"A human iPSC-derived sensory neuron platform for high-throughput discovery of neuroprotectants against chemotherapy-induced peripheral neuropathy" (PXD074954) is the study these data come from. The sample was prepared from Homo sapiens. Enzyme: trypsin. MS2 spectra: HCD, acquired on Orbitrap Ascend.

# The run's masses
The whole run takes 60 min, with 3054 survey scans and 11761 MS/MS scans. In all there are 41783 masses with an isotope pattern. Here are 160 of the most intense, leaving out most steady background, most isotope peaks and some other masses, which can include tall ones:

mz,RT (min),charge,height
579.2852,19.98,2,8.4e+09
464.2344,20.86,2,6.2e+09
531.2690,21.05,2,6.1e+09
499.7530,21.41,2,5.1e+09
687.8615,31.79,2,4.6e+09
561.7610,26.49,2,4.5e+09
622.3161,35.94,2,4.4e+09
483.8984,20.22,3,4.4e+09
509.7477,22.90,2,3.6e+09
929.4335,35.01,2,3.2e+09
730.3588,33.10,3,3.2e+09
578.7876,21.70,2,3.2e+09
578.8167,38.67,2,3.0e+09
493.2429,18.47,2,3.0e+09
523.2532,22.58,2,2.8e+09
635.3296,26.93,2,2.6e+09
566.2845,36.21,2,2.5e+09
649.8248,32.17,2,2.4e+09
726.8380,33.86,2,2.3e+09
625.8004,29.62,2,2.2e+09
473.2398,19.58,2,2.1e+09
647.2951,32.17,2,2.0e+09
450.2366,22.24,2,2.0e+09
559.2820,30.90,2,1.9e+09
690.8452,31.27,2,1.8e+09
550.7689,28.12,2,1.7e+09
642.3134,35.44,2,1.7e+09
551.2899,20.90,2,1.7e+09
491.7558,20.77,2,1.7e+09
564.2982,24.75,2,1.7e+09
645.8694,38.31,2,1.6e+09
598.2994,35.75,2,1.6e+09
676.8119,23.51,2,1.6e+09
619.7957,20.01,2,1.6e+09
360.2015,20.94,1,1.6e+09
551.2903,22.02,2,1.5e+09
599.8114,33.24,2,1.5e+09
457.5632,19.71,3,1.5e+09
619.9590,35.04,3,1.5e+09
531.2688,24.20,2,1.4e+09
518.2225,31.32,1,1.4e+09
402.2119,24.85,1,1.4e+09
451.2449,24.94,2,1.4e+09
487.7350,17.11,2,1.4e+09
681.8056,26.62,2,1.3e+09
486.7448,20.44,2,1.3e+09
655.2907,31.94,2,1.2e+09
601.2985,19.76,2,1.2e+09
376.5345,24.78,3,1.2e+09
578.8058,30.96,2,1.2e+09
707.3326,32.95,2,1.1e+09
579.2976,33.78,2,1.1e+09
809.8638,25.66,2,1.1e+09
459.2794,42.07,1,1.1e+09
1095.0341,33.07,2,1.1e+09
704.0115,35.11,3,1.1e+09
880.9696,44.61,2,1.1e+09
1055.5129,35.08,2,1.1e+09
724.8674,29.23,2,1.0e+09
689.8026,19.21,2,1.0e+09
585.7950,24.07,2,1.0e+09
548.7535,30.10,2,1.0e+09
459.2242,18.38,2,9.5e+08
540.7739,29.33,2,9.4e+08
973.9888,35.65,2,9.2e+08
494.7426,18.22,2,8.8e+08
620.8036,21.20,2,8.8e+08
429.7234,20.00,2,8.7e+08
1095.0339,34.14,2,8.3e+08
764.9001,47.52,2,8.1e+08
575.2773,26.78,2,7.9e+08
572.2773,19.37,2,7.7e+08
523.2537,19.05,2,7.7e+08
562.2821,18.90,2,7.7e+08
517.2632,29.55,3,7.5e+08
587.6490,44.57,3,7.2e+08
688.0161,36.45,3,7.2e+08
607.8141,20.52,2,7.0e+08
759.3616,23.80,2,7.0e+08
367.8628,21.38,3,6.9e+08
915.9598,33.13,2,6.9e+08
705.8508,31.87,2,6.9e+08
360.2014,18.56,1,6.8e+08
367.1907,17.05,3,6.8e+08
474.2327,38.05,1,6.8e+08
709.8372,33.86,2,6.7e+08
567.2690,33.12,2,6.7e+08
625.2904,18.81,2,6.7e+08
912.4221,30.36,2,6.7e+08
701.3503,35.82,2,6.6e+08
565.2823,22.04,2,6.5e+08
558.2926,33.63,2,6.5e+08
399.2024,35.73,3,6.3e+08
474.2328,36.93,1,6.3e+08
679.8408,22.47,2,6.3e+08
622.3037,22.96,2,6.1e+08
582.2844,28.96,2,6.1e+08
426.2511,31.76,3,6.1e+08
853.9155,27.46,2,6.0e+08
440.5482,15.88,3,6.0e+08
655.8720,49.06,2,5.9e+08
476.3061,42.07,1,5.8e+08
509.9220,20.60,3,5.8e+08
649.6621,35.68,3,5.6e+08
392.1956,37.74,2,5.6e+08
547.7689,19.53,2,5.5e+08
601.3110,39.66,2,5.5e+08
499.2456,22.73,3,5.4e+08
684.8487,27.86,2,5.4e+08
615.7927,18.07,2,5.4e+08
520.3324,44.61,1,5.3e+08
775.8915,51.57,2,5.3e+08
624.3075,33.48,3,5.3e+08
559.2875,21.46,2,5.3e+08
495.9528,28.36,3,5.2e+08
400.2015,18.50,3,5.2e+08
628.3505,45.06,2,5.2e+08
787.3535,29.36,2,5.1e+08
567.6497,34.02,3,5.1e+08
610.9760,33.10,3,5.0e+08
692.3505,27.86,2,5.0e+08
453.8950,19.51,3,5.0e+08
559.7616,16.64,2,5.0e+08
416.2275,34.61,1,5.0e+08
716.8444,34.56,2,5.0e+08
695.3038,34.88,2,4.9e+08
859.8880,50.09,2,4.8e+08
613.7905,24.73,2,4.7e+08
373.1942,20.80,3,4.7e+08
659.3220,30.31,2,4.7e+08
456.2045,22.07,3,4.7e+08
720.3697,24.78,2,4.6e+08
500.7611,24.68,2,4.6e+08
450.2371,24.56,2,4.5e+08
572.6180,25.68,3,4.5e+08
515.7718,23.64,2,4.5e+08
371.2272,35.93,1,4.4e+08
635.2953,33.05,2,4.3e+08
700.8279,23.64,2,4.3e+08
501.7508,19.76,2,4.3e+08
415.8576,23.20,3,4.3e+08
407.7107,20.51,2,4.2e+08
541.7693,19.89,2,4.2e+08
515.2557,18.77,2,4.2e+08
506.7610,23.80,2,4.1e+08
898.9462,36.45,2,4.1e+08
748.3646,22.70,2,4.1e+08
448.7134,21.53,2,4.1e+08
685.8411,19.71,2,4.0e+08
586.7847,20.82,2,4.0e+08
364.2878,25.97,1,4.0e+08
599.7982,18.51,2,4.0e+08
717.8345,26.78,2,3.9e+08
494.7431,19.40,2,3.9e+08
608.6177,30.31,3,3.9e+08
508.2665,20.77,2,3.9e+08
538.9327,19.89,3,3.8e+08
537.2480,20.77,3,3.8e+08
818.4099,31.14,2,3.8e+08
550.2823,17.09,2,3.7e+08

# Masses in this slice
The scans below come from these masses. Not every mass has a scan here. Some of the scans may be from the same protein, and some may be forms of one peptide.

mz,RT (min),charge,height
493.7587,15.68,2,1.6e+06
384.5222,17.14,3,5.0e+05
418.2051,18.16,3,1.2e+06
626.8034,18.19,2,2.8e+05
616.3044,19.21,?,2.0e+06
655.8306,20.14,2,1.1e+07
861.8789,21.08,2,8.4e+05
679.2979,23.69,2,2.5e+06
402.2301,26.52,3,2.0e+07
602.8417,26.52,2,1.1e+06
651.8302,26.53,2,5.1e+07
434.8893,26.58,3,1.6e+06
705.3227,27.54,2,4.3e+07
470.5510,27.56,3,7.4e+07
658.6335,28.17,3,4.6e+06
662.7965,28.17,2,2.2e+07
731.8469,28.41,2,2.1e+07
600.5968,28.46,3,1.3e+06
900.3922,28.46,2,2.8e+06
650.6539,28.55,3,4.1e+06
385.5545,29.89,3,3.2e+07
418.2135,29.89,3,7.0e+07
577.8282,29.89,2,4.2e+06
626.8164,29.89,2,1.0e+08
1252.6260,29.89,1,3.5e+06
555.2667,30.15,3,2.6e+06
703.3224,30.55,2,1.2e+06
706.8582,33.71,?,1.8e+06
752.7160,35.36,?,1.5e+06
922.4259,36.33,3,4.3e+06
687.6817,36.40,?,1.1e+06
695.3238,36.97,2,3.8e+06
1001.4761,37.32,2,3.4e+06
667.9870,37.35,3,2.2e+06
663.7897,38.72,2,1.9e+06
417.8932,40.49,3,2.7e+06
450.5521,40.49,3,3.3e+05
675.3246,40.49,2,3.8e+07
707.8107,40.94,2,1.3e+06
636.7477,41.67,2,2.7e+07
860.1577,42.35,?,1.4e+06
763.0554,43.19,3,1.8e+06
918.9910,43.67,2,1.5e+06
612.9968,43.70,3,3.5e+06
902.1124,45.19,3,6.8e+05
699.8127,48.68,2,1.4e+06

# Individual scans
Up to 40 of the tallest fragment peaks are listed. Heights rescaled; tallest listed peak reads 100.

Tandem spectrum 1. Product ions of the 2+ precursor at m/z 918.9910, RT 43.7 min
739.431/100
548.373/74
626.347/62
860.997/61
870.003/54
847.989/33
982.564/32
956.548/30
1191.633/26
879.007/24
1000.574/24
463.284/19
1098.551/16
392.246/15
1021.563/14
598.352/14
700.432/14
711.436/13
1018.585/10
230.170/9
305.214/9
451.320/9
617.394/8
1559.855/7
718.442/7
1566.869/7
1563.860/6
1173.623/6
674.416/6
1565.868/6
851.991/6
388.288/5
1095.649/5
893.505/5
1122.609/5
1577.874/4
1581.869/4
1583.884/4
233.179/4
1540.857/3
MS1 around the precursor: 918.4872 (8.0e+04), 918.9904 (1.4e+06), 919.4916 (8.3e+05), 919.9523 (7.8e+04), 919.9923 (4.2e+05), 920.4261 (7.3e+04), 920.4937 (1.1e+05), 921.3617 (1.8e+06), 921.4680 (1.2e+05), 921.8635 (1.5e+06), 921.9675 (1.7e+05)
Candidate: [+304.2071]-SAYLPGQTS[+79.9663]PK[+304.2071]
Estimated probability: 0.99
Fragment ions: 739.43 (b4); 548.37 (y2); 626.35 (b3); 870.00 (precursor-H3PO4++); 1191.63 (b9-H3PO4); 1000.57 (y7-H3PO4); 463.28 (b2); 1098.55 (y7); 392.25 (b1); 1021.56 (b7); 598.35 (a3); 711.44 (a4); 305.21 (intact tag); 451.32 (y1); 617.39 (y3-H3PO4); 718.44 (y4-H3PO4); 893.51 (b6); 1122.61 (b8)

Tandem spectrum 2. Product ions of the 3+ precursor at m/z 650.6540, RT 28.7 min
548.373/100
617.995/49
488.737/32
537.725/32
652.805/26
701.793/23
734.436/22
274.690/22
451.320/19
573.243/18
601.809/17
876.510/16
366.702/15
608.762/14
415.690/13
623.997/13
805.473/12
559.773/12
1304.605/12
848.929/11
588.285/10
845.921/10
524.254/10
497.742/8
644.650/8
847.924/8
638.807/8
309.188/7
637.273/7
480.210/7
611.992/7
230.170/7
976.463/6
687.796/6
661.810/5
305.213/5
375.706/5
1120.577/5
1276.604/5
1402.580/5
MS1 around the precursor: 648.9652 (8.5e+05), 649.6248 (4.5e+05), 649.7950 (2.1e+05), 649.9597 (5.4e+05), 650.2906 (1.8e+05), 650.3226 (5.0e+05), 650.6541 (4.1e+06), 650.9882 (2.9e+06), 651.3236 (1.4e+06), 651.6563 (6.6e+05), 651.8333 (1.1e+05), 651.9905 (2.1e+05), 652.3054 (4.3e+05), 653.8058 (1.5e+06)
Candidate: [+304.2071]-RS[+79.9663]SDEDAAGEPK[+304.2071]
Estimated probability: 0.85
Next best: [+304.2071]-RSS[+79.9663]DEDAAGEPK[+304.2071] 0.10
The peaks do not settle the modification site.
Fragment ions, taking the likeliest candidate: 548.37 (y2); 618.00 (precursor-H3PO4+++); 488.74 (b6-H3PO4++); 537.73 (b6++); 652.81 (b10-H3PO4++); 701.79 (b10++); 734.44 (y4); 274.69 (y2++); 451.32 (y1); 573.24 (b7++); 876.51 (y6); 366.70 (b4-H3PO4++); 608.76 (b8++); 415.69 (b4++); 805.47 (y5); 559.77 (b8-H3PO4++); 1304.61 (b10-H3PO4); 588.29 (b9-H3PO4++); 524.25 (b7-H3PO4++); 644.65 (precursor-H2O+++); 309.19 (b3-H3PO4++); 637.27 (b9++); 480.21 (b5++); 976.46 (b6-H3PO4); 305.21 (intact tag); 1120.58 (y8); 1402.58 (b10)

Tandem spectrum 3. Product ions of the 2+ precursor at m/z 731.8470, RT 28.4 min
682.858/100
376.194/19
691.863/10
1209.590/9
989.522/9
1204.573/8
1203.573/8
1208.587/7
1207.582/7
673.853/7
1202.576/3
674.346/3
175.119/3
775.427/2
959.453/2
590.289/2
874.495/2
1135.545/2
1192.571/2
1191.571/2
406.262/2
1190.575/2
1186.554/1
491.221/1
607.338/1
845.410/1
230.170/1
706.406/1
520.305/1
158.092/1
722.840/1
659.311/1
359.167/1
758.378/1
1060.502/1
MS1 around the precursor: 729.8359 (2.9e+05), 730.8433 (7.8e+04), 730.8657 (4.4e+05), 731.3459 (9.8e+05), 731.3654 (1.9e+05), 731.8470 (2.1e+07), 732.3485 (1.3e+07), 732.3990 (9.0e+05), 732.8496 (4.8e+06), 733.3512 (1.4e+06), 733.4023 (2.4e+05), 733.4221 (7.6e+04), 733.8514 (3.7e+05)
Candidate: [+304.2071]-TNSVS[+79.9663]VDGGSR
Estimated probability: 0.99
Fragment ions: 682.86 (precursor-H3PO4++); 376.19 (y4); 989.52 (b7-H3PO4); 175.12 (y1); 775.43 (b5-H3PO4); 959.45 (y10-H3PO4); 590.29 (y6); 874.50 (b6-H3PO4); 406.26 (b1); 491.22 (y5); 607.34 (b3); 845.41 (y9-H3PO4); 706.41 (b4); 520.31 (b2); 158.09 (y1-NH3); 722.84 (precursor-H2O++); 659.31 (y7-H3PO4); 359.17 (y4-NH3); 758.38 (y8-H3PO4)

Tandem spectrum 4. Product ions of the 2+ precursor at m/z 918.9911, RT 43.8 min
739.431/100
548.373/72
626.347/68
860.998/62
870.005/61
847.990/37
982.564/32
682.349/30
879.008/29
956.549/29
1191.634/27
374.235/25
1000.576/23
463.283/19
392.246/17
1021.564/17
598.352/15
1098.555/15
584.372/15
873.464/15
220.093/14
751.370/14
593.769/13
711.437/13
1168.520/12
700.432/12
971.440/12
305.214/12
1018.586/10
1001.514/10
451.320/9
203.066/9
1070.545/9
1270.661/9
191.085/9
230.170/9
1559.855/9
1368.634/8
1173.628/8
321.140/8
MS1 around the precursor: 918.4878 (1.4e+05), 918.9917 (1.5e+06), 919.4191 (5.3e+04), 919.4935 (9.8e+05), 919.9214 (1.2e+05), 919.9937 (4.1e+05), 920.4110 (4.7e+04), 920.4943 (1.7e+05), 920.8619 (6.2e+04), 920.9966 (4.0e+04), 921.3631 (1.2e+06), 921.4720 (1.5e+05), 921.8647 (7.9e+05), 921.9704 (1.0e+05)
Same precursor as scan 1 and at about the same time. The peaks in common include that scan's b1, b2, b3, b4, b7, y1, y2 and y7.
Candidate: [+304.2071]-SAYLPGQTS[+79.9663]PK[+304.2071]
Estimated probability: 0.95
Next best: [+304.2071]-SAYLPGQT[+79.9663]SPK[+304.2071] 0.05
The peaks do not settle the modification site.
Fragment ions, taking the likeliest candidate: 739.43 (b4); 548.37 (y2); 626.35 (b3); 870.01 (precursor-H3PO4++); 1191.63 (b9-H3PO4); 1000.58 (y7-H3PO4); 463.28 (b2); 392.25 (b1); 1021.56 (b7); 598.35 (a3); 1098.56 (y7); 711.44 (a4); 305.21 (intact tag); 451.32 (y1)

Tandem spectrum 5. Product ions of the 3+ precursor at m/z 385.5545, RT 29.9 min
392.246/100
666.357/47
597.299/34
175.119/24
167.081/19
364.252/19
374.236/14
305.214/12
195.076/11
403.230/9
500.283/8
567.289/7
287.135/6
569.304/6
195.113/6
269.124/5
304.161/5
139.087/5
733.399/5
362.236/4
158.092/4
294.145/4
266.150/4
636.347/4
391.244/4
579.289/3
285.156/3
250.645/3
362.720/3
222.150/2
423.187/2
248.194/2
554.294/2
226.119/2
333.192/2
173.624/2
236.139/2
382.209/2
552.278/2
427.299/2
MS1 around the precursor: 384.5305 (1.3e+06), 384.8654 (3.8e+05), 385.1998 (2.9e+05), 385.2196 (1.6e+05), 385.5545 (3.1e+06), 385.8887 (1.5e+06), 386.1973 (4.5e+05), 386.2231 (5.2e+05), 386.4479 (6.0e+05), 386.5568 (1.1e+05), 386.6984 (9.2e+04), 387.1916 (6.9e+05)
Candidate: [+304.2071]-SPPS[-18.0106]PVER
Estimated probability: 0.90
Fragment ions: 392.25 (b1); 666.36 (y6); 175.12 (y1); 167.08 (PS[-18.0106] internal); 364.25 (a1); 305.21 (intact tag); 403.23 (y3); 500.28 (y4); 287.14 (y2-NH3); 569.30 (y5); 195.11 (PP internal); 304.16 (y2); 139.09 (PS[-18.0106]-CO internal); 158.09 (y1-NH3); 266.15 (S[-18.0106]PV internal); 285.16 (y5++); 250.65 (y4++); 382.21 (y7++); 552.28 (y5-NH3)

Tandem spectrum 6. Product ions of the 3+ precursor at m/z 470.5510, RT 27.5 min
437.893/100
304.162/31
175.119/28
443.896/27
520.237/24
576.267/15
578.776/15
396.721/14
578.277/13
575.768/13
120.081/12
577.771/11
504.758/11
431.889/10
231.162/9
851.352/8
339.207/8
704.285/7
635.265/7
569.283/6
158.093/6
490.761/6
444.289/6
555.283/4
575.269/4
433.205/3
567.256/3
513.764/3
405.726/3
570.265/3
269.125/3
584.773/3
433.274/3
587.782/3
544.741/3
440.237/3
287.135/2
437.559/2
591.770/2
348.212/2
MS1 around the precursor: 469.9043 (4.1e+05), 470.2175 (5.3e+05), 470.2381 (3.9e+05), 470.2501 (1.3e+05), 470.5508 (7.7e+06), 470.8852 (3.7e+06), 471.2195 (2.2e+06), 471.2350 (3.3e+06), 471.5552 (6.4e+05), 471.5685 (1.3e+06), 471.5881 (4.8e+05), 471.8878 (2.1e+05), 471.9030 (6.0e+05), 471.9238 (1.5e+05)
Candidate: [+304.2071]-RFS[+79.9663]DSEER
Estimated probability: 0.99
Fragment ions: 437.89 (precursor-H3PO4+++); 304.16 (y2); 175.12 (y1); 520.24 (y4); 396.72 (b4-H3PO4++); 120.08 (imm F); 504.76 (b6-H3PO4++); 231.16 (b1++); 851.35 (y7-H3PO4); 339.21 (b3-H3PO4++); 704.29 (y6-H3PO4); 635.27 (y5); 569.28 (b7-H3PO4++); 158.09 (y1-NH3); 433.21 (y3); 544.74 (b6-H2O++); 440.24 (b5-H3PO4++); 287.14 (y2-NH3)

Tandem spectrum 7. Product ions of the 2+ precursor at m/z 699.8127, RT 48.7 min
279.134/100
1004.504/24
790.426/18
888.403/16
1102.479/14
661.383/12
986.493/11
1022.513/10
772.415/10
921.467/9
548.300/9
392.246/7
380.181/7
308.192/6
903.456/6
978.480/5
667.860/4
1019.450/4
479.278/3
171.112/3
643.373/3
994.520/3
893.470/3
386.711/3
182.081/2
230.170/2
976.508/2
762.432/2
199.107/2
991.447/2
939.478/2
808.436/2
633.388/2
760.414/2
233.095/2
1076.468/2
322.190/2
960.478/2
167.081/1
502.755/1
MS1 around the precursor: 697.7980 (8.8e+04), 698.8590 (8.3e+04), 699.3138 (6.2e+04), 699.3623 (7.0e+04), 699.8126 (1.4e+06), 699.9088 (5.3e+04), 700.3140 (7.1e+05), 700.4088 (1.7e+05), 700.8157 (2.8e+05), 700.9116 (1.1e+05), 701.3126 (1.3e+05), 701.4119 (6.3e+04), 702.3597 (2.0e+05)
Candidate: [+304.2071]-SSS[+79.9663]LEMTPY
Estimated probability: 0.98
Fragment ions: 279.13 (y2); 790.43 (b5-H3PO4); 888.40 (b5); 1102.48 (b7-H2O); 661.38 (b4-H3PO4); 1022.51 (b7-H3PO4); 921.47 (b6-H3PO4); 548.30 (b3-H3PO4); 392.25 (b1); 380.18 (y3); 1019.45 (b6); 479.28 (b2); 171.11 (TP-CO internal); 182.08 (y1); 199.11 (TP internal); 991.45 (a6); 233.10 (MT internal)

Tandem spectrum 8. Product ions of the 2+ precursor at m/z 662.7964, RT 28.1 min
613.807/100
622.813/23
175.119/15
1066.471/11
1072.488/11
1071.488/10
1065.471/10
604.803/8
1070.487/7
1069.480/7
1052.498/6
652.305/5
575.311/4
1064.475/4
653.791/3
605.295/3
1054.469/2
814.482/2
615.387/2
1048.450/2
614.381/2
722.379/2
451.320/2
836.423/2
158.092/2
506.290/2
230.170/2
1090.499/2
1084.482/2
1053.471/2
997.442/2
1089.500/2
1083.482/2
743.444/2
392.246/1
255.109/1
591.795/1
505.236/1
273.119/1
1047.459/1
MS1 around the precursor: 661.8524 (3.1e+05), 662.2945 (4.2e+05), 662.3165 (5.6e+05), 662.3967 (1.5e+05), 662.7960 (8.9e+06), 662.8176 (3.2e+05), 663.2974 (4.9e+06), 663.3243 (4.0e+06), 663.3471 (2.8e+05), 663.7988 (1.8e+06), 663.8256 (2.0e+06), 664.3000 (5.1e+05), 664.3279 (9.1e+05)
Candidate: [+304.2071]-SNS[+79.9663]FNTDR
Estimated probability: 0.99
Fragment ions: 613.81 (precursor-H3PO4++); 175.12 (y1); 1052.50 (b7-H3PO4); 652.31 (y5); 575.31 (b3-H3PO4); 653.79 (precursor-H2O++); 722.38 (b4-H3PO4); 836.42 (b5-H3PO4); 158.09 (y1-NH3); 506.29 (b2); 392.25 (b1); 505.24 (y4); 273.12 (y2-NH3)

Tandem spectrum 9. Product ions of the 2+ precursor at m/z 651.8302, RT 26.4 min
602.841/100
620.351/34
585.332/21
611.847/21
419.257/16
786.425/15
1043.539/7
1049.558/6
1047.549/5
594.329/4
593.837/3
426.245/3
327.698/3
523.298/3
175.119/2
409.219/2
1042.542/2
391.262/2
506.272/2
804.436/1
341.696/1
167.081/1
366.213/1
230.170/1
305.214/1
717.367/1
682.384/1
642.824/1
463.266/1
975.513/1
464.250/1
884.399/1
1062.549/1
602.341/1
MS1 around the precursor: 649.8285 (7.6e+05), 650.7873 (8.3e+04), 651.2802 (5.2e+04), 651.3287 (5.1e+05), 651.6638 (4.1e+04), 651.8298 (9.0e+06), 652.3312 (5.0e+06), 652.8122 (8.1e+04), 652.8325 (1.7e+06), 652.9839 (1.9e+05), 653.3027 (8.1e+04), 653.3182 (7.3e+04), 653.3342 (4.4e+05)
Candidate: [+304.2071]-NPS[+79.9663]PPPPGR
Estimated probability: 0.99
Fragment ions: 602.84 (precursor-H3PO4++); 620.35 (y6); 585.33 (b3-H3PO4); 419.26 (b1); 786.43 (y8-H3PO4); 426.25 (y4); 523.30 (y5); 175.12 (y1); 409.22 (y4-NH3); 391.26 (a1); 506.27 (y5-NH3); 305.21 (intact tag); 682.38 (b4-H3PO4); 642.82 (precursor-H2O++); 884.40 (y8)

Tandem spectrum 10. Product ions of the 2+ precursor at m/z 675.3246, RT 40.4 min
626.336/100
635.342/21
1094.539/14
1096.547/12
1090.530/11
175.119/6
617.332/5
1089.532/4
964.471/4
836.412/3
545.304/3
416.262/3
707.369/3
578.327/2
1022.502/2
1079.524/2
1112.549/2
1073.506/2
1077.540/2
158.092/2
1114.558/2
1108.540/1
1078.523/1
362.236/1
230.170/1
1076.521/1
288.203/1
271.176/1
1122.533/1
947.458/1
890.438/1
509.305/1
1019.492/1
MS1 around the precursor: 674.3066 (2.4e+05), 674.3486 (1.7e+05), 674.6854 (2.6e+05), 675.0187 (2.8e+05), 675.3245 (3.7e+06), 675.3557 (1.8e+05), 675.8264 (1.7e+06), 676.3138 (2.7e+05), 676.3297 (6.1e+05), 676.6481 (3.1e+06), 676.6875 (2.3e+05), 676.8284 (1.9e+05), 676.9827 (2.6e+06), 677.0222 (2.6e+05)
Candidate: [+304.2071]-GFS[+79.9663]EEQLR
Estimated probability: 0.99
Fragment ions: 626.34 (precursor-H3PO4++); 175.12 (y1); 964.47 (b6-H3PO4); 836.41 (b5-H3PO4); 545.30 (y4); 416.26 (y3); 707.37 (b4-H3PO4); 578.33 (b3-H3PO4); 158.09 (y1-NH3); 362.24 (b1); 288.20 (y2); 271.18 (y2-NH3); 890.44 (y7-H3PO4); 509.31 (b2)

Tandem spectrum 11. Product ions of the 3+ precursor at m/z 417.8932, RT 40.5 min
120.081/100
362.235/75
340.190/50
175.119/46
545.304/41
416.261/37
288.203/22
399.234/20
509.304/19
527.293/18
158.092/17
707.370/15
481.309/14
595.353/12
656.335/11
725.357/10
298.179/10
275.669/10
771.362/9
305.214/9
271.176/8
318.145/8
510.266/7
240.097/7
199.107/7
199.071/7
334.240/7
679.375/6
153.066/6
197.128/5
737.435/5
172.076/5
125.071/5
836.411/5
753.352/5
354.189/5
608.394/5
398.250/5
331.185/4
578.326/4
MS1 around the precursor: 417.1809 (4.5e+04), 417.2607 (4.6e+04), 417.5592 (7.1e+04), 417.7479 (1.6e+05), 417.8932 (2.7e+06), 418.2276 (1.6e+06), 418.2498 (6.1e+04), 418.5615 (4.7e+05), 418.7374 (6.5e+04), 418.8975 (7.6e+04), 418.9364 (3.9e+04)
Against scan 10, this peptide measures about 97.98 Da lighter. Recurring here: scan 10's b1, b2, y1, y2, y3 and y4.
Candidate: [+304.2071]-GFS[-18.0106]EEQLR
Estimated probability: 0.85
Next best: none of these 0.15
Fragment ions: 120.08 (imm F); 362.24 (b1); 175.12 (y1); 545.30 (y4); 416.26 (y3); 288.20 (y2); 399.23 (y3-NH3); 509.30 (b2); 527.29 (y4-H2O); 158.09 (y1-NH3); 707.37 (b4); 481.31 (a2); 656.34 (y5-H2O); 725.36 (y6-H2O); 305.21 (intact tag); 271.18 (y2-NH3); 199.07 (S[-18.0106]E internal); 334.24 (a1); 679.38 (a4); 836.41 (b5); 398.25 (y3-H2O); 578.33 (b3)

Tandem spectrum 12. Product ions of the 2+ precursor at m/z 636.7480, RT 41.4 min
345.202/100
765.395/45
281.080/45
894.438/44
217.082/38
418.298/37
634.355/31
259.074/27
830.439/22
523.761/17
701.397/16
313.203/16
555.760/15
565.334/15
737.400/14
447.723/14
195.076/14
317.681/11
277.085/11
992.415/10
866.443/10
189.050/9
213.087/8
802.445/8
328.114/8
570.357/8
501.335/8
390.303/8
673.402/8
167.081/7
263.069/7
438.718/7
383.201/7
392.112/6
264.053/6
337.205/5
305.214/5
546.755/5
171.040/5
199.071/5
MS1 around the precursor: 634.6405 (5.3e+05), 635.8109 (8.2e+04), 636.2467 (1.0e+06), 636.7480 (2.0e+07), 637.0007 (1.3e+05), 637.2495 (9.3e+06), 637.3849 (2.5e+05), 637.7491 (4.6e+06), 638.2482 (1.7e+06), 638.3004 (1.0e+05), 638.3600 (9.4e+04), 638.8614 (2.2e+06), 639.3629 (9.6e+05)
Candidate: [+304.2071]-LM[+15.9949]S[+79.9663]MEM[+15.9949]D
Estimated probability: 0.99
Fragment ions: 765.40 (b4-H3PO4); 281.08 (y2); 894.44 (b5-H3PO4); 217.08 (y2-CH4SO); 418.30 (b1); 634.36 (b3-H3PO4); 565.33 (b2); 992.42 (b5); 501.34 (b2-CH4SO); 390.30 (a1); 263.07 (y2-H2O); 392.11 (y3-H2O); 305.21 (intact tag)

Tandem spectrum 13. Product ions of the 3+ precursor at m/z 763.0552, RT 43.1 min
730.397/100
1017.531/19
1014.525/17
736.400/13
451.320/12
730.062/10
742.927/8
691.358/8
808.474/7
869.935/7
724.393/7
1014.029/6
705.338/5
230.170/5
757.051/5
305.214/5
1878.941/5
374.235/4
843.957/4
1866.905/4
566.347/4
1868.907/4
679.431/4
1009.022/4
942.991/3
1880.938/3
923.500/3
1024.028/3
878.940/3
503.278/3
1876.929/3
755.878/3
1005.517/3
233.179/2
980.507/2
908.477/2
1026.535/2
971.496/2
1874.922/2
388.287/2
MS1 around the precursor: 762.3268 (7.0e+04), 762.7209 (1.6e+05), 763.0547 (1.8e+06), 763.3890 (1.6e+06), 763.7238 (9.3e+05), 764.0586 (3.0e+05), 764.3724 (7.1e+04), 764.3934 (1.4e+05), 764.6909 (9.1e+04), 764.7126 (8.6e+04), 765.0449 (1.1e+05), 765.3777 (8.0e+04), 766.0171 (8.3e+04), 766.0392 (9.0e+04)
Candidate: [+304.2071]-S[+79.9663]ESDK[+304.2071]EDELDK[+304.2071]
Estimated probability: 0.99
Fragment ions: 730.40 (precursor-H3PO4+++); 451.32 (y1); 742.93 (y7++); 691.36 (b7-H3PO4++); 808.47 (y4); 869.94 (b10-H3PO4++); 705.34 (b4-H3PO4); 757.05 (precursor-H2O+++); 305.21 (intact tag); 843.96 (y9++); 566.35 (y2); 679.43 (y3); 923.50 (y5); 503.28 (b2-H3PO4); 755.88 (b8-H3PO4++); 908.48 (y10++)

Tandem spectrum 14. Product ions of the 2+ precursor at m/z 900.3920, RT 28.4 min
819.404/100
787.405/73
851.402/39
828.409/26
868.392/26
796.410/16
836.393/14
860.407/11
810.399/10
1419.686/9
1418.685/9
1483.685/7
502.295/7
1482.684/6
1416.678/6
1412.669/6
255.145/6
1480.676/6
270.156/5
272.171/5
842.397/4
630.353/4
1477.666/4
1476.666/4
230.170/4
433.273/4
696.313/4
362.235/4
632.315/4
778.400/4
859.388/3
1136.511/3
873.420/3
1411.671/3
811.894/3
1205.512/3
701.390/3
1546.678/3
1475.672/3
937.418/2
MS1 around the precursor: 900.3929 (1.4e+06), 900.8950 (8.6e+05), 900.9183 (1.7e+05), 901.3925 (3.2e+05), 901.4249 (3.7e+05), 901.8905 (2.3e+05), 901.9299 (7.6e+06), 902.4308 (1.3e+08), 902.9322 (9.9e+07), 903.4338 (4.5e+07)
Candidate: [+304.2071]-GAS[+79.9663]QAGM[+15.9949]TGYGM[+15.9949]PR
Estimated probability: 0.98
Fragment ions: 851.40 (precursor-H3PO4++); 868.39 (precursor-CH4SO++); 502.30 (b3-H3PO4); 255.15 (y2-NH3); 272.17 (y2); 630.35 (b4-H3PO4); 433.27 (b2); 696.31 (y6); 362.24 (b1); 632.32 (y6-CH4SO); 1136.51 (y11-CH4SO); 701.39 (b5-H3PO4); 937.42 (y9-CH4SO)

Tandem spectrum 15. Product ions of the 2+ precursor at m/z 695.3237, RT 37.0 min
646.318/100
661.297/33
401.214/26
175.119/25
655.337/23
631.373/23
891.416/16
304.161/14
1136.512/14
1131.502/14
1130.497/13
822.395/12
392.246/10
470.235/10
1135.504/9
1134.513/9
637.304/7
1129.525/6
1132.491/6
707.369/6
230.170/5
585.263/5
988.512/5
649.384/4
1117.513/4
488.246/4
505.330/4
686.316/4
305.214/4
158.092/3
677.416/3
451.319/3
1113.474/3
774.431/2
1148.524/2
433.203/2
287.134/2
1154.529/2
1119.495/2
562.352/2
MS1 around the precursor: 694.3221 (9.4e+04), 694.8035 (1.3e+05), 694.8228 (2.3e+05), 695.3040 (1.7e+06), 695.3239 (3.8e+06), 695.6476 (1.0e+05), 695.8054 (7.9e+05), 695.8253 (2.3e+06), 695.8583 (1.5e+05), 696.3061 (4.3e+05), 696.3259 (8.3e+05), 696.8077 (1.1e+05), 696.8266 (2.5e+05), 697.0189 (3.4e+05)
Candidate: [+304.2071]-SIGS[+79.9663]PMEER
Estimated probability: 0.99
Fragment ions: 661.30 (y5); 175.12 (y1); 631.37 (b4-H3PO4); 304.16 (y2); 392.25 (b1); 988.51 (b7-H3PO4); 505.33 (b2); 686.32 (precursor-H2O++); 305.21 (intact tag); 158.09 (y1-NH3); 433.20 (y3); 287.13 (y2-NH3); 562.35 (b3)

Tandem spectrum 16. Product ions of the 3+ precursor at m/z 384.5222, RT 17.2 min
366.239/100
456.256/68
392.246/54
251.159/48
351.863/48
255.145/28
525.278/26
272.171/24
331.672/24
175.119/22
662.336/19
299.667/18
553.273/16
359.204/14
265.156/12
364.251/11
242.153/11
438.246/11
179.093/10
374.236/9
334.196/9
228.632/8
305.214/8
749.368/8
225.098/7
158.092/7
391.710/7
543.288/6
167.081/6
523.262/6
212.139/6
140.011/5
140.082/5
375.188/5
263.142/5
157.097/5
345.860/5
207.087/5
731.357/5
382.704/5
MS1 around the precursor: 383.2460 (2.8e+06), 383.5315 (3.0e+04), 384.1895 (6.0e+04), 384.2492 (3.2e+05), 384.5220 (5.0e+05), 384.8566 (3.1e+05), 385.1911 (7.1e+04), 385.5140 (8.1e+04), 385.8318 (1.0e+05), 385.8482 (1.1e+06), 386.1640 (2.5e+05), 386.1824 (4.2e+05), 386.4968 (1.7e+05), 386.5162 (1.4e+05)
Candidate: [+304.2071]-SHS[+79.9663]PSPR
Estimated probability: 0.99
Fragment ions: 456.26 (y4); 392.25 (b1); 351.86 (precursor-H3PO4+++); 255.15 (y2-NH3); 525.28 (y5-H3PO4); 272.17 (y2); 331.67 (y6-H3PO4++); 175.12 (y1); 662.34 (y6-H3PO4); 299.67 (b3-H3PO4++); 359.20 (y3); 265.16 (b2++); 364.25 (a1); 438.25 (y4-H2O); 228.63 (y4++); 305.21 (intact tag); 158.09 (y1-NH3); 391.71 (b5-H3PO4++); 263.14 (y5-H3PO4++)

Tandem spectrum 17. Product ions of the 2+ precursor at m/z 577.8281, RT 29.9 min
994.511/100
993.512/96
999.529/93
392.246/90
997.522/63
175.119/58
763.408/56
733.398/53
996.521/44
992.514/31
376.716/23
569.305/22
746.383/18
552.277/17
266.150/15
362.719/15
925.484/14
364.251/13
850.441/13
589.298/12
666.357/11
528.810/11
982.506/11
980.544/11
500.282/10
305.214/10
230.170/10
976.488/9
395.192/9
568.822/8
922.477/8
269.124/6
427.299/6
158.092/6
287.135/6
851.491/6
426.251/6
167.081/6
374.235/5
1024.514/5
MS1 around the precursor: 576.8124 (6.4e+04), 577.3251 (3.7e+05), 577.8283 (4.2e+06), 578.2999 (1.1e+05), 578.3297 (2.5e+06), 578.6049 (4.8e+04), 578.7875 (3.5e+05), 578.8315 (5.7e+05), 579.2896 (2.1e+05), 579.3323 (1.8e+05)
The same neutral mass as scan 5, in a different charge state and at about the same time. The peaks in common include that scan's b1, y1, y4, y5 and y6.
Candidate: [+304.2071]-SPPS[-18.0106]PVER
Estimated probability: 0.90
Fragment ions: 392.25 (b1); 175.12 (y1); 763.41 (y7); 569.31 (y5); 746.38 (y7-NH3); 552.28 (y5-NH3); 266.15 (S[-18.0106]PV internal); 364.25 (a1); 589.30 (PPS[-18.0106]PVE internal); 666.36 (y6); 980.54 (b7); 500.28 (y4); 305.21 (intact tag); 395.19 (S[-18.0106]PVE internal); 568.82 (precursor-H2O++); 158.09 (y1-NH3); 287.14 (y2-NH3); 851.49 (b6)

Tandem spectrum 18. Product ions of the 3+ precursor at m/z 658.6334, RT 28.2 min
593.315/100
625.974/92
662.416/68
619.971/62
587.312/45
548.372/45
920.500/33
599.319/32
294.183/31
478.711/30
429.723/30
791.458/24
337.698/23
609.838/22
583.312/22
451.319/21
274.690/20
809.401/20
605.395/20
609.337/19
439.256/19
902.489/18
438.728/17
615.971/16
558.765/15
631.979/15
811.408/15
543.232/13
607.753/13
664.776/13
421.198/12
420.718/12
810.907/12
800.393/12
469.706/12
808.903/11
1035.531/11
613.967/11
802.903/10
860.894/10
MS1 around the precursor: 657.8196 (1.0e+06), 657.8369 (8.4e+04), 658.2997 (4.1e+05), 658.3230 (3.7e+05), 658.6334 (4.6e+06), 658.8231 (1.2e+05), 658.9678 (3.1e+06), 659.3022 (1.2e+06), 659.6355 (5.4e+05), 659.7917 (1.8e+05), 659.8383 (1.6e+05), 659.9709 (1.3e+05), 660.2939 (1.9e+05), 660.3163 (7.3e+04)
Candidate: [+304.2071]-RGS[+79.9663]SS[+79.9663]DEEGGPK[+304.2071]
Estimated probability: 0.75
Next best: [+304.2071]-RGSS[+79.9663]S[+79.9663]DEEGGPK[+304.2071] 0.20; [+304.2071]-RGS[+79.9663]S[+79.9663]SDEEGGPK[+304.2071] 0.05
The peaks do not settle the modification site.
Fragment ions, taking the likeliest candidate: 625.97 (precursor-H3PO4+++); 662.42 (y4); 548.37 (y2); 920.50 (y6); 294.18 (b3-H3PO4++); 478.71 (b6-H3PO4++); 791.46 (y5); 337.70 (b4-H3PO4++); 451.32 (y1); 274.69 (y2++); 605.40 (y3); 902.49 (y6-H2O); 543.23 (b7-H3PO4++); 607.75 (b8-H3PO4++); 664.78 (b10-H3PO4++); 421.20 (b5-H3PO4++); 1035.53 (y7)

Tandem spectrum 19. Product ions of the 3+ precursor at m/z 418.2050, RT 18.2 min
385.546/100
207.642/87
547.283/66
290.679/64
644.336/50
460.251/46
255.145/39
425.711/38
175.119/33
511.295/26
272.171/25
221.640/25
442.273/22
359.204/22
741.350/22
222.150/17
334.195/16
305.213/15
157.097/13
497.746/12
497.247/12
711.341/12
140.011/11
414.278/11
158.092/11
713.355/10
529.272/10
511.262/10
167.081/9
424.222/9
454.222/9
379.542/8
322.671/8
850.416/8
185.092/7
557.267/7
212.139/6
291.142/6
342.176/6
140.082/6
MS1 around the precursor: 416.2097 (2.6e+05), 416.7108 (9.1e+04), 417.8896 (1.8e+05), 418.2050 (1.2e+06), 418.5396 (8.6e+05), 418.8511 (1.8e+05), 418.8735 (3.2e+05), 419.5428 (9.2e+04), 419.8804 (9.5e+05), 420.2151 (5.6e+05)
Candidate: [+304.2071]-HS[+79.9663]PSTSPR
Estimated probability: 0.99
Fragment ions: 385.55 (precursor-H3PO4+++); 547.28 (y5); 644.34 (y6); 460.25 (y4); 255.15 (y2-NH3); 175.12 (y1); 511.30 (b2-H3PO4); 272.17 (y2); 221.64 (b1++); 442.27 (b1); 359.20 (y3); 305.21 (intact tag); 157.10 (PS-CO internal); 414.28 (a1); 158.09 (y1-NH3); 713.36 (y7-H3PO4); 529.27 (y5-H2O); 167.08 (PS-H2O internal); 322.67 (y6++); 185.09 (PS internal); 342.18 (y3-NH3)

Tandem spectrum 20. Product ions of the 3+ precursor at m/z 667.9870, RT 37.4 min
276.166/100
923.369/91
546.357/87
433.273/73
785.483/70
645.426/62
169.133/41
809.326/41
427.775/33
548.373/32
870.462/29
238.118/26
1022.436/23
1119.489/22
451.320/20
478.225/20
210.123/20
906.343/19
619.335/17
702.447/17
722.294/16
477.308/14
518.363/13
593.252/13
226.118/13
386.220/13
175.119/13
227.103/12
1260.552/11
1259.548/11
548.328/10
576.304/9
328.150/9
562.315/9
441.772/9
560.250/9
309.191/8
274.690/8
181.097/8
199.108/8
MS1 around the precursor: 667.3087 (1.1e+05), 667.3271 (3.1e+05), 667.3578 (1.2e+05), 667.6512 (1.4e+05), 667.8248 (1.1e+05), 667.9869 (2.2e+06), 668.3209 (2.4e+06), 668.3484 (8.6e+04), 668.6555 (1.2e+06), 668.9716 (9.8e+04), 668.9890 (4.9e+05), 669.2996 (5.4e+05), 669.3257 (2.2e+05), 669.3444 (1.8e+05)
Candidate: [+304.2071]-QIVGT[+79.9663]PVNSEDSDTR
Estimated probability: 0.99
Fragment ions: 276.17 (y2); 923.37 (y8); 546.36 (b2); 433.27 (b1); 785.48 (b5-H3PO4); 645.43 (b3); 809.33 (y7); 1022.44 (y9); 1119.49 (y10); 478.23 (y4); 906.34 (y8-NH3); 702.45 (b4); 722.29 (y6); 518.36 (a2); 593.25 (y5); 175.12 (y1); 1260.55 (y12-H3PO4 isotope); 1259.55 (y12-H3PO4); 560.25 (y10++)

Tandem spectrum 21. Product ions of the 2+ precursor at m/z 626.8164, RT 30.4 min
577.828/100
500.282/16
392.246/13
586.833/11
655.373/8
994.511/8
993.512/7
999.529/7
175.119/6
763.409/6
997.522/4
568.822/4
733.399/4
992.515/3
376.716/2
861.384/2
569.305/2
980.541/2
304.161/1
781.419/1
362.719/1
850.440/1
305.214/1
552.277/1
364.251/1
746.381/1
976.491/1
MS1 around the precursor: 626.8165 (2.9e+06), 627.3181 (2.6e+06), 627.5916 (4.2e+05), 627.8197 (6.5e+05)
Against scan 5, the neutral mass is about 97.98 Da heavier. Shared peaks include that scan's b1, y1, y2 and y4.
Candidate: [+304.2071]-SPPS[+79.9663]PVER
Estimated probability: 0.99
Fragment ions: 577.83 (precursor-H3PO4++); 500.28 (y4); 392.25 (b1); 655.37 (b4-H3PO4); 175.12 (y1); 763.41 (y7-H3PO4); 861.38 (y7); 569.31 (y5-H3PO4); 980.54 (b7-H3PO4); 304.16 (y2); 305.21 (intact tag); 364.25 (a1)

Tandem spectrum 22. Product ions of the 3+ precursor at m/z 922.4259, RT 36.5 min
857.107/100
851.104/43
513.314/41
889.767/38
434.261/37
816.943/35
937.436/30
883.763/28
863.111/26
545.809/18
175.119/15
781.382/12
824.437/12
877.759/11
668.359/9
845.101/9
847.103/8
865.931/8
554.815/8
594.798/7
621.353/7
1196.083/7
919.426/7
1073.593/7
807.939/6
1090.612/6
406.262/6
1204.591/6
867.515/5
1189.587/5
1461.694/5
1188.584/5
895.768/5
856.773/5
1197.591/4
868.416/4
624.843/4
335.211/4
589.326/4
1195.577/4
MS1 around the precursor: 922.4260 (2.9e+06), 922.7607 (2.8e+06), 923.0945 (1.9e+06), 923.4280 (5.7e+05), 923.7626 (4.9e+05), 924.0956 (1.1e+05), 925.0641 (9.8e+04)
Candidate: [+304.2071]-TSQC[+57.0215]SS[+79.9663]PSLSASPGS[+79.9663]PTRPQIR
Estimated probability: 0.98
Fragment ions: 513.31 (y4); 889.77 (precursor-H3PO4+++); 434.26 (y7++); 816.94 (y16-H3PO4++); 937.44 (b6-H3PO4); 545.81 (y10-H3PO4++); 175.12 (y1); 781.38 (b4); 668.36 (y13-H3PO4++); 865.93 (y16++); 594.80 (y10++); 621.35 (b3); 1090.61 (y10-H3PO4); 406.26 (b1); 867.52 (y7); 1189.59 (y10 isotope); 1188.58 (y10); 868.42 (b5); 624.84 (y12-H3PO4++); 335.21 (y5++); 589.33 (y11-H3PO4++)

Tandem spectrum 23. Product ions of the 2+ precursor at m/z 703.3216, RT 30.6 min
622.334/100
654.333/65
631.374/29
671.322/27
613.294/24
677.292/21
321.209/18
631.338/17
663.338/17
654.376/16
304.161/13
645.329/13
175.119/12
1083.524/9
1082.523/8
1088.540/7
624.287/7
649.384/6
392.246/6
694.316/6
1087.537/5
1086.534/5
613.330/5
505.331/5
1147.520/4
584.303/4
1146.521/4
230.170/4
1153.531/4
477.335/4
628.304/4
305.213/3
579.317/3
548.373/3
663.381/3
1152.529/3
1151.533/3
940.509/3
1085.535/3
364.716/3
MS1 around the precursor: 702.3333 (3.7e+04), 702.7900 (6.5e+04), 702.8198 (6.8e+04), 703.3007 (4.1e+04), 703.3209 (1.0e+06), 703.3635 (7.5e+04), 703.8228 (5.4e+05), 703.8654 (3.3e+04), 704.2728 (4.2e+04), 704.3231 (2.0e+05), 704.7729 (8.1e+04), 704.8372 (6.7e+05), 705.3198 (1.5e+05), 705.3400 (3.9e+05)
Against scan 15, this peptide measures about 16.00 Da heavier. Shared peaks include scan 15's b1, b2, y1 and y2. Shifted by that mass: that scan's y5 to 677.29.
Candidate: [+304.2071]-SIGS[+79.9663]PM[+15.9949]EER
Estimated probability: 0.99
Fragment ions: 654.33 (precursor-H3PO4++); 631.37 (b4-H3PO4); 671.32 (precursor-CH4SO++); 613.29 (y5-CH4SO); 677.29 (y5); 304.16 (y2); 175.12 (y1); 392.25 (b1); 694.32 (precursor-H2O++); 505.33 (b2); 477.34 (a2); 305.21 (intact tag)

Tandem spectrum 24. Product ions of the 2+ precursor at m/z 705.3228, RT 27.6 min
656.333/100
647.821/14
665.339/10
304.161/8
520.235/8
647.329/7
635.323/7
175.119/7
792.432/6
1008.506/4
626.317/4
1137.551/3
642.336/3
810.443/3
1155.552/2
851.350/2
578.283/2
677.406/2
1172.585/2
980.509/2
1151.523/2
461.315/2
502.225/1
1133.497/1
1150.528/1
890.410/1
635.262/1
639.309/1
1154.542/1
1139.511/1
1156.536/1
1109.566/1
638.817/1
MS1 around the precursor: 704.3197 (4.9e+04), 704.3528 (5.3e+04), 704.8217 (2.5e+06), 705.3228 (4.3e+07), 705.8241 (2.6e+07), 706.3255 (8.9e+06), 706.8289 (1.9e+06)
The same neutral mass as scan 6, in a different charge state and at about the same time. Shared peaks include that scan's y1, y2, y4 and y5.
Candidate: [+304.2071]-RFS[+79.9663]DSEER
Estimated probability: 0.99
Fragment ions: 656.33 (precursor-H3PO4++); 304.16 (y2); 520.24 (y4); 175.12 (y1); 792.43 (b4-H3PO4); 1008.51 (b6-H3PO4); 1137.55 (b7-H3PO4); 851.35 (y7-H3PO4); 677.41 (b3-H3PO4); 461.32 (b1); 502.23 (y4-H2O); 890.41 (b4); 635.26 (y5)

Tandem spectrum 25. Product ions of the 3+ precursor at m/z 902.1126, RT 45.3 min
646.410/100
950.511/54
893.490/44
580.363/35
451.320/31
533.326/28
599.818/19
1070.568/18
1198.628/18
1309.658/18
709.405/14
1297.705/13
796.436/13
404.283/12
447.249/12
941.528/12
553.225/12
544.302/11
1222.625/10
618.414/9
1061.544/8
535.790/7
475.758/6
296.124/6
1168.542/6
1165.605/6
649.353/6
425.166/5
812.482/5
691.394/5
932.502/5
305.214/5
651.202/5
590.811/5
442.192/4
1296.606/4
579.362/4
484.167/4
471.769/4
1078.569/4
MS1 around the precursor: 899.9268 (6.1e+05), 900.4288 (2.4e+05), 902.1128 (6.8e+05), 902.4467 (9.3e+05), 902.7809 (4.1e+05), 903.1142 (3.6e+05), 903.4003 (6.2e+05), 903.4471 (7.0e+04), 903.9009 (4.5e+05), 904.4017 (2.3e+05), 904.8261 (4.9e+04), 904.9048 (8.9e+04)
Candidate: [+304.2071]-VELPS[+79.9663]EEQVSGSQGPSEEK[+304.2071]
Estimated probability: 0.99
Fragment ions: 646.41 (b3); 950.51 (y6); 893.49 (y5); 580.36 (y2); 451.32 (y1); 533.33 (b2); 1070.57 (b7-H3PO4); 1198.63 (b8-H3PO4); 1309.66 (y10); 709.41 (y3); 1297.71 (b9-H3PO4); 796.44 (y4); 404.28 (b1); 447.25 (y5++); 941.53 (b6-H3PO4); 1222.63 (y9); 618.41 (a3); 1061.54 (y7-NH3); 475.76 (y6++); 1168.54 (b7); 1165.61 (y8); 812.48 (b5-H3PO4); 691.39 (y3-H2O); 932.50 (y6-H2O); 305.21 (intact tag); 651.20 (PS[+79.9663]EEQ internal); 1296.61 (b8); 1078.57 (y7)

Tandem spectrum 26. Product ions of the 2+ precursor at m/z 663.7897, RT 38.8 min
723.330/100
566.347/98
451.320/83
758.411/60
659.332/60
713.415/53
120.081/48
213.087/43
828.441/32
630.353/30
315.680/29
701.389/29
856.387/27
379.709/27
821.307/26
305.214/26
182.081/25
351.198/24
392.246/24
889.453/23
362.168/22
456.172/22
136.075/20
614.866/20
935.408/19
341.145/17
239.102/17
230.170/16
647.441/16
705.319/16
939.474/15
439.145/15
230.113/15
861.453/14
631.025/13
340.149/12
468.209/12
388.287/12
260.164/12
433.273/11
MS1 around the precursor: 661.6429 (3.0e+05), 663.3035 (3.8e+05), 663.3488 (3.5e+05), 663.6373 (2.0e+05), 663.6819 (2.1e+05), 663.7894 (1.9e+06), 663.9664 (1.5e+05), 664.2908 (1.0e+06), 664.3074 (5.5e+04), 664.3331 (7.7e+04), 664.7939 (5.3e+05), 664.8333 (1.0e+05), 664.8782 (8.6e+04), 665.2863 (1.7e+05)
Candidate: [+304.2071]-GAS[+79.9663]QAGMTGY
Estimated probability: 0.99
Fragment ions: 758.41 (b6-H3PO4); 630.35 (b4-H3PO4); 701.39 (b5-H3PO4); 856.39 (b6); 305.21 (intact tag); 182.08 (y1); 889.45 (b7-H3PO4); 136.08 (imm Y); 239.10 (y2); 340.15 (y3); 433.27 (b2)

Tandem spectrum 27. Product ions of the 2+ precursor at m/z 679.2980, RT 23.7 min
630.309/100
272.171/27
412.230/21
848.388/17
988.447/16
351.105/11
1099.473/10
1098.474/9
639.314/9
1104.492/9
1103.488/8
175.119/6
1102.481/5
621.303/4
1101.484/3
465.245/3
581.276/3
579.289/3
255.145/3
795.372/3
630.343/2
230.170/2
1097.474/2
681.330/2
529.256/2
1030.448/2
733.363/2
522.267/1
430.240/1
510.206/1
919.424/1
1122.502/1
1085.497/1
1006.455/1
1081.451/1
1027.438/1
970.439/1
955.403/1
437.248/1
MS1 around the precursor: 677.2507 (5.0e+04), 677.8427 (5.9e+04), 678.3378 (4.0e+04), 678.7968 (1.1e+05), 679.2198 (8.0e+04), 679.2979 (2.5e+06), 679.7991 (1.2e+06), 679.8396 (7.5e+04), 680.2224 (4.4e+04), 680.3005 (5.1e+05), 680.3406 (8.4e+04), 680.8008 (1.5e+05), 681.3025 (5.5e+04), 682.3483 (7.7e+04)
Candidate: [+304.2071]-C[+57.0215]GGPGDAS[+79.9663]PR
Estimated probability: 0.99
Fragment ions: 630.31 (precursor-H3PO4++); 272.17 (y2); 412.23 (y4-H3PO4); 848.39 (b6); 988.45 (b8-H3PO4); 175.12 (y1); 465.25 (b1); 579.29 (b3); 255.15 (y2-NH3); 795.37 (y9-H3PO4); 681.33 (y7-H3PO4); 733.36 (b5); 522.27 (b2); 510.21 (y4); 919.42 (b7); 1085.50 (b9-H3PO4); 437.25 (a1)

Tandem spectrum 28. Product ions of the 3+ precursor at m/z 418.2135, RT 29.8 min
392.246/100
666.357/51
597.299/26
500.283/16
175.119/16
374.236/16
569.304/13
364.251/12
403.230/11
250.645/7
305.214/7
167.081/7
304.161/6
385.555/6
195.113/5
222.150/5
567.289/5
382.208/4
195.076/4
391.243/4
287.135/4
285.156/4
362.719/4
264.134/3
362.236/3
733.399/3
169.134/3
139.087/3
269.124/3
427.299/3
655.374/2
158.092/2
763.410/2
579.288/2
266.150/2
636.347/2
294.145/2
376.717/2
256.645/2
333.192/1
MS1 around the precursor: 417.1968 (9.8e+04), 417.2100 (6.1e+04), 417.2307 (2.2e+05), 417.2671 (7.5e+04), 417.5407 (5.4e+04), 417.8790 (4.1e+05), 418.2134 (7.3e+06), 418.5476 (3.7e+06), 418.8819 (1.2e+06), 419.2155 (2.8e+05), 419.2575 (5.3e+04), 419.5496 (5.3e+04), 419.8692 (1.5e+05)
The same neutral mass as scan 21, in a different charge state. Recurring here: that scan's b1, y1, y2 and y4.
Candidate: [+304.2071]-SPPS[+79.9663]PVER
Estimated probability: 0.99
Fragment ions: 392.25 (b1); 666.36 (y6-H3PO4); 500.28 (y4); 175.12 (y1); 569.30 (y5-H3PO4); 364.25 (a1); 403.23 (y3); 250.65 (y4++); 305.21 (intact tag); 304.16 (y2); 385.56 (precursor-H3PO4+++); 195.11 (PP internal); 382.21 (y7-H3PO4++); 287.14 (y2-NH3); 285.16 (y5-H3PO4++); 655.37 (b4-H3PO4); 158.09 (y1-NH3); 763.41 (y7-H3PO4)

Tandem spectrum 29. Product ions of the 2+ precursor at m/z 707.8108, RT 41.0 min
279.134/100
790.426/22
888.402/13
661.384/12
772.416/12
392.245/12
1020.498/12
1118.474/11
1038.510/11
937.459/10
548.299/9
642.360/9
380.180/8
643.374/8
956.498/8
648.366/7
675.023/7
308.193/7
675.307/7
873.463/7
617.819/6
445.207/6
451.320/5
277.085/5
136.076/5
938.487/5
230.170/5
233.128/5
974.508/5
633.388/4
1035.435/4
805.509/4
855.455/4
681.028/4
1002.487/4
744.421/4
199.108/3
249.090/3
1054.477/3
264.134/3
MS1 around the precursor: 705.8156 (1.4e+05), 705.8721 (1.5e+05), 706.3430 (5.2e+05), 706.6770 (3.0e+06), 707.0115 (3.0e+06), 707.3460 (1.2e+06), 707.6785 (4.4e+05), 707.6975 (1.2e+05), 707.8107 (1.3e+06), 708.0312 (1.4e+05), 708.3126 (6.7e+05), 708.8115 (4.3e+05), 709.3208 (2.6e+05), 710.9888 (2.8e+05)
Relative to scan 7, this peptide measures about 16.00 Da heavier. Shared peaks include scan 7's b1, b5, y2 and y3. Moved by the same mass: that scan's b6 to 1035.44.
Candidate: [+304.2071]-SSS[+79.9663]LEM[+15.9949]TPY
Estimated probability: 0.60
Next best: [+304.2071]-SS[+79.9663]SLEM[+15.9949]TPY 0.35
The peaks do not settle the modification site.
Fragment ions, taking the likeliest candidate: 279.13 (y2); 790.43 (b5-H3PO4); 888.40 (b5); 661.38 (b4-H3PO4); 392.25 (b1); 1118.47 (b7-H2O); 1038.51 (b7-H3PO4); 937.46 (b6-H3PO4); 548.30 (b3-H3PO4); 380.18 (y3); 277.09 (EM[+15.9949] internal); 136.08 (imm Y); 1035.44 (b6); 199.11 (TP internal); 249.09 (M[+15.9949]T internal)

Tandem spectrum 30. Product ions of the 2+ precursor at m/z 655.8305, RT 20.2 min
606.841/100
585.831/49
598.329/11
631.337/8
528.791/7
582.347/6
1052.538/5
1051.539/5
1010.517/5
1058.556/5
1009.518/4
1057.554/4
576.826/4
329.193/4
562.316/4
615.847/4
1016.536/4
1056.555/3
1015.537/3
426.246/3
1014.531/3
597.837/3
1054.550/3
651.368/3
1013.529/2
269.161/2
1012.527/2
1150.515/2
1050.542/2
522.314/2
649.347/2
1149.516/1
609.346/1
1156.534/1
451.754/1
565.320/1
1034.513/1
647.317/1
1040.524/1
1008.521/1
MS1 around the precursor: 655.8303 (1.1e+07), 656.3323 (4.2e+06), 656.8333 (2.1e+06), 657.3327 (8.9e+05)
Candidate: [+304.2071]-GAES[+79.9663]PRPGR
Estimated probability: 0.90
Fragment ions: 606.84 (precursor-H3PO4++); 631.34 (b4-H3PO4); 582.35 (y5); 329.19 (y3); 562.32 (b3); 651.37 (y6-H3PO4); 565.32 (y5-NH3); 647.32 (precursor-NH3++)

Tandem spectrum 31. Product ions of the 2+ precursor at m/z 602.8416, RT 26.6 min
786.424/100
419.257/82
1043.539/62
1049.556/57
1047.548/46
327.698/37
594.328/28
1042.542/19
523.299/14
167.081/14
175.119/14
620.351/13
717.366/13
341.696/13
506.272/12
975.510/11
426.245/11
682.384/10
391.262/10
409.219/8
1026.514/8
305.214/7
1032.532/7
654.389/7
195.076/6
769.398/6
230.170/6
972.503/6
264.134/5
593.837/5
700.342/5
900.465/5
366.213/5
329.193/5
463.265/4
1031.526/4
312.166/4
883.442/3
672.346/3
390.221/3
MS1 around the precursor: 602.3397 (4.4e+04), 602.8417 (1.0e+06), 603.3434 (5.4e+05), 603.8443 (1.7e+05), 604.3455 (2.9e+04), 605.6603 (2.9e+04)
Relative to scan 9, this peptide measures about 97.98 Da lighter. Recurring here: that scan's b1, y1, y4, y5 and y6. Shifted by that mass: scan 9's y8 to 786.42.
Candidate: [+304.2071]-NPS[-18.0106]PPPPGR
Estimated probability: 0.90
Fragment ions: 786.42 (y8); 419.26 (b1); 594.33 (precursor-NH3++); 523.30 (y5); 167.08 (PS[-18.0106] internal); 175.12 (y1); 620.35 (y6); 506.27 (y5-NH3); 426.25 (y4); 682.38 (b4); 391.26 (a1); 409.22 (y4-NH3); 305.21 (intact tag); 654.39 (a4); 769.40 (y8-NH3); 264.13 (PS[-18.0106]P internal); 593.84 (precursor-H2O++); 329.19 (y3); 312.17 (y3-NH3); 672.35 (y7-NH3)

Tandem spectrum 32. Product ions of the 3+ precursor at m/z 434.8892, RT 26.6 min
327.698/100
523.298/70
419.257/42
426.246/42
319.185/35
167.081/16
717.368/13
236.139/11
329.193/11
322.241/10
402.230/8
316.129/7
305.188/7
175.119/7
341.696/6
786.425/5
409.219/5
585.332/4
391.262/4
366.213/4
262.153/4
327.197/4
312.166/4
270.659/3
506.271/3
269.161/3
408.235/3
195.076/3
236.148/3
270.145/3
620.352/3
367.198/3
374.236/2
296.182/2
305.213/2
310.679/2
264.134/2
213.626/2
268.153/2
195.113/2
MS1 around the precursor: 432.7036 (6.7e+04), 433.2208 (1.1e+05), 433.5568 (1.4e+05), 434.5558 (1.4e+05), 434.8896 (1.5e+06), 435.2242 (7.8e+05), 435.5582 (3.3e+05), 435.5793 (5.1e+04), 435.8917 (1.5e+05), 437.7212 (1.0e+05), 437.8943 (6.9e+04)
The same neutral mass as scan 9, at another charge and at about the same time. Shared peaks include that scan's b1, y1, y4, y5 and y6.
Candidate: [+304.2071]-NPS[+79.9663]PPPPGR
Estimated probability: 0.99
Fragment ions: 523.30 (y5); 419.26 (b1); 426.25 (y4); 329.19 (y3); 402.23 (precursor-H3PO4+++); 175.12 (y1); 786.43 (y8-H3PO4); 409.22 (y4-NH3); 585.33 (b3-H3PO4); 391.26 (a1); 262.15 (y5++); 312.17 (y3-NH3); 506.27 (y5-NH3); 408.24 (y4-H2O); 620.35 (y6); 305.21 (intact tag); 310.68 (y6++); 213.63 (y4++); 195.11 (PP internal)

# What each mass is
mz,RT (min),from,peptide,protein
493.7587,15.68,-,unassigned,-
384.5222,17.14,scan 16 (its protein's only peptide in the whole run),[+304.2071]-SHS[+79.9663]PSPR,ZNF638 (rests on one peptide)
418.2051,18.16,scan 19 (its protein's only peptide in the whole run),[+304.2071]-HS[+79.9663]PSTSPR,NFATC1 (rests on one peptide)
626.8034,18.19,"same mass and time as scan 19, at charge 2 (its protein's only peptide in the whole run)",[+304.2071]-HS[+79.9663]PSTSPR,NFATC1 (rests on one peptide)
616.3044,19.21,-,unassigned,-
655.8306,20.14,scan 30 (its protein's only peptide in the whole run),[+304.2071]-GAES[+79.9663]PRPGR,TAP1 (rests on one peptide)
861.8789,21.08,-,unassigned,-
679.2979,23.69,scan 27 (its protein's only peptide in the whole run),[+304.2071]-C[+57.0215]GGPGDAS[+79.9663]PR,WEE1 (rests on one peptide)
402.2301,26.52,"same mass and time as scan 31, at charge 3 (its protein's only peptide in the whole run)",[+304.2071]-NPS[-18.0106]PPPPGR,SAAL1 (rests on one peptide)
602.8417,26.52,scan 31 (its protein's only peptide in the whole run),[+304.2071]-NPS[-18.0106]PPPPGR,SAAL1 (rests on one peptide)
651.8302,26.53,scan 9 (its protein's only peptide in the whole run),[+304.2071]-NPS[+79.9663]PPPPGR,SAAL1 (rests on one peptide)
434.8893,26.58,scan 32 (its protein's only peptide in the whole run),[+304.2071]-NPS[+79.9663]PPPPGR,SAAL1 (rests on one peptide)
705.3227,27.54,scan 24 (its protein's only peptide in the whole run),[+304.2071]-RFS[+79.9663]DSEER,N4BP1 (rests on one peptide)
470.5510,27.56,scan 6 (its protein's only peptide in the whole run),[+304.2071]-RFS[+79.9663]DSEER,N4BP1 (rests on one peptide)
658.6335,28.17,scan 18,[+304.2071]-RGS[+79.9663]SS[+79.9663]DEEGGPK[+304.2071] (site uncertain),AKAP12
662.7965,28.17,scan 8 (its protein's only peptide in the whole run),[+304.2071]-SNS[+79.9663]FNTDR,TASOR (rests on one peptide)
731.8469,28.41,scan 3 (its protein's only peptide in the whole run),[+304.2071]-TNSVS[+79.9663]VDGGSR,ASAP2 (rests on one peptide)
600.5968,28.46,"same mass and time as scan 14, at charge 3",[+304.2071]-GAS[+79.9663]QAGM[+15.9949]TGYGM[+15.9949]PR,TAGLN3 (or a close relative)
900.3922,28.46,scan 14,[+304.2071]-GAS[+79.9663]QAGM[+15.9949]TGYGM[+15.9949]PR,TAGLN3 (or a close relative)
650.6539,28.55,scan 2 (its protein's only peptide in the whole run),[+304.2071]-RS[+79.9663]SDEDAAGEPK[+304.2071] (site uncertain),POLR3C (rests on one peptide)
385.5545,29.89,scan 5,[+304.2071]-SPPS[-18.0106]PVER,AKAP12
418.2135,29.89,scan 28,[+304.2071]-SPPS[+79.9663]PVER,AKAP12
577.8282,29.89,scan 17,[+304.2071]-SPPS[-18.0106]PVER,AKAP12
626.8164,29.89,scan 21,[+304.2071]-SPPS[+79.9663]PVER,AKAP12
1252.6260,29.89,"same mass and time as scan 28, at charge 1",[+304.2071]-SPPS[+79.9663]PVER,AKAP12
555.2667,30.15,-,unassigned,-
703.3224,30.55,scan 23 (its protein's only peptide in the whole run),[+304.2071]-SIGS[+79.9663]PM[+15.9949]EER,IFT74 (rests on one peptide)
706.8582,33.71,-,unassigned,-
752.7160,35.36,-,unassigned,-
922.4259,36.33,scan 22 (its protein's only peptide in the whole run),[+304.2071]-TSQC[+57.0215]SS[+79.9663]PSLSASPGS[+79.9663]PTRPQIR,ZEB1 (rests on one peptide)
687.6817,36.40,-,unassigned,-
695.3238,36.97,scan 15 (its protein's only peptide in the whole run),[+304.2071]-SIGS[+79.9663]PMEER,IFT74 (rests on one peptide)
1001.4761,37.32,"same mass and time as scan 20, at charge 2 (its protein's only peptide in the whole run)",[+304.2071]-QIVGT[+79.9663]PVNSEDSDTR,DNTTIP2 (rests on one peptide)
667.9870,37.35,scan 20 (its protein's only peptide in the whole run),[+304.2071]-QIVGT[+79.9663]PVNSEDSDTR,DNTTIP2 (rests on one peptide)
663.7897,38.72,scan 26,[+304.2071]-GAS[+79.9663]QAGMTGY,TAGLN3 (or a close relative)
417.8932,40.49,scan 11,[+304.2071]-GFS[-18.0106]EEQLR,TAGLN3
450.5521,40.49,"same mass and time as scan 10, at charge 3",[+304.2071]-GFS[+79.9663]EEQLR,TAGLN3
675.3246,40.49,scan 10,[+304.2071]-GFS[+79.9663]EEQLR,TAGLN3
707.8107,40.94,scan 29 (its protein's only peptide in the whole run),[+304.2071]-SSS[+79.9663]LEM[+15.9949]TPY (site uncertain),GAPVD1 (rests on one peptide)
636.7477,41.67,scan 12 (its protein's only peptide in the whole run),[+304.2071]-LM[+15.9949]S[+79.9663]MEM[+15.9949]D,PTGFRN (rests on one peptide)
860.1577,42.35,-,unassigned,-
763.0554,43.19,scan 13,[+304.2071]-S[+79.9663]ESDK[+304.2071]EDELDK[+304.2071],AKAP12
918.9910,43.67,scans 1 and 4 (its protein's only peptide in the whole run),[+304.2071]-SAYLPGQTS[+79.9663]PK[+304.2071],BTBD7 (rests on one peptide)
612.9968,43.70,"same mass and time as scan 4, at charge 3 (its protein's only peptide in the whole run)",[+304.2071]-SAYLPGQTS[+79.9663]PK[+304.2071] (site uncertain),BTBD7 (rests on one peptide)
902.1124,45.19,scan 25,[+304.2071]-VELPS[+79.9663]EEQVSGSQGPSEEK[+304.2071],AKAP12
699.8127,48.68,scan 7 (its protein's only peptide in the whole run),[+304.2071]-SSS[+79.9663]LEMTPY,GAPVD1 (rests on one peptide)

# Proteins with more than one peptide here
- Scans 5, 13, 17, 18, 21, 25 and 28: 4 peptides of A-kinase anchor protein 12 (AKAP12, Q02952). These scans cover residues 377-395, 627-637, 694-705 and 1328-1335 of its 1782 residues.
- Scans 10, 11, 14 and 26: 3 peptides of Transgelin-3 (TAGLN3, Q9UI15). These scans cover residues 161-168 and 183-196 of its 199 residues. 2 of the peptides could also come from a close relative.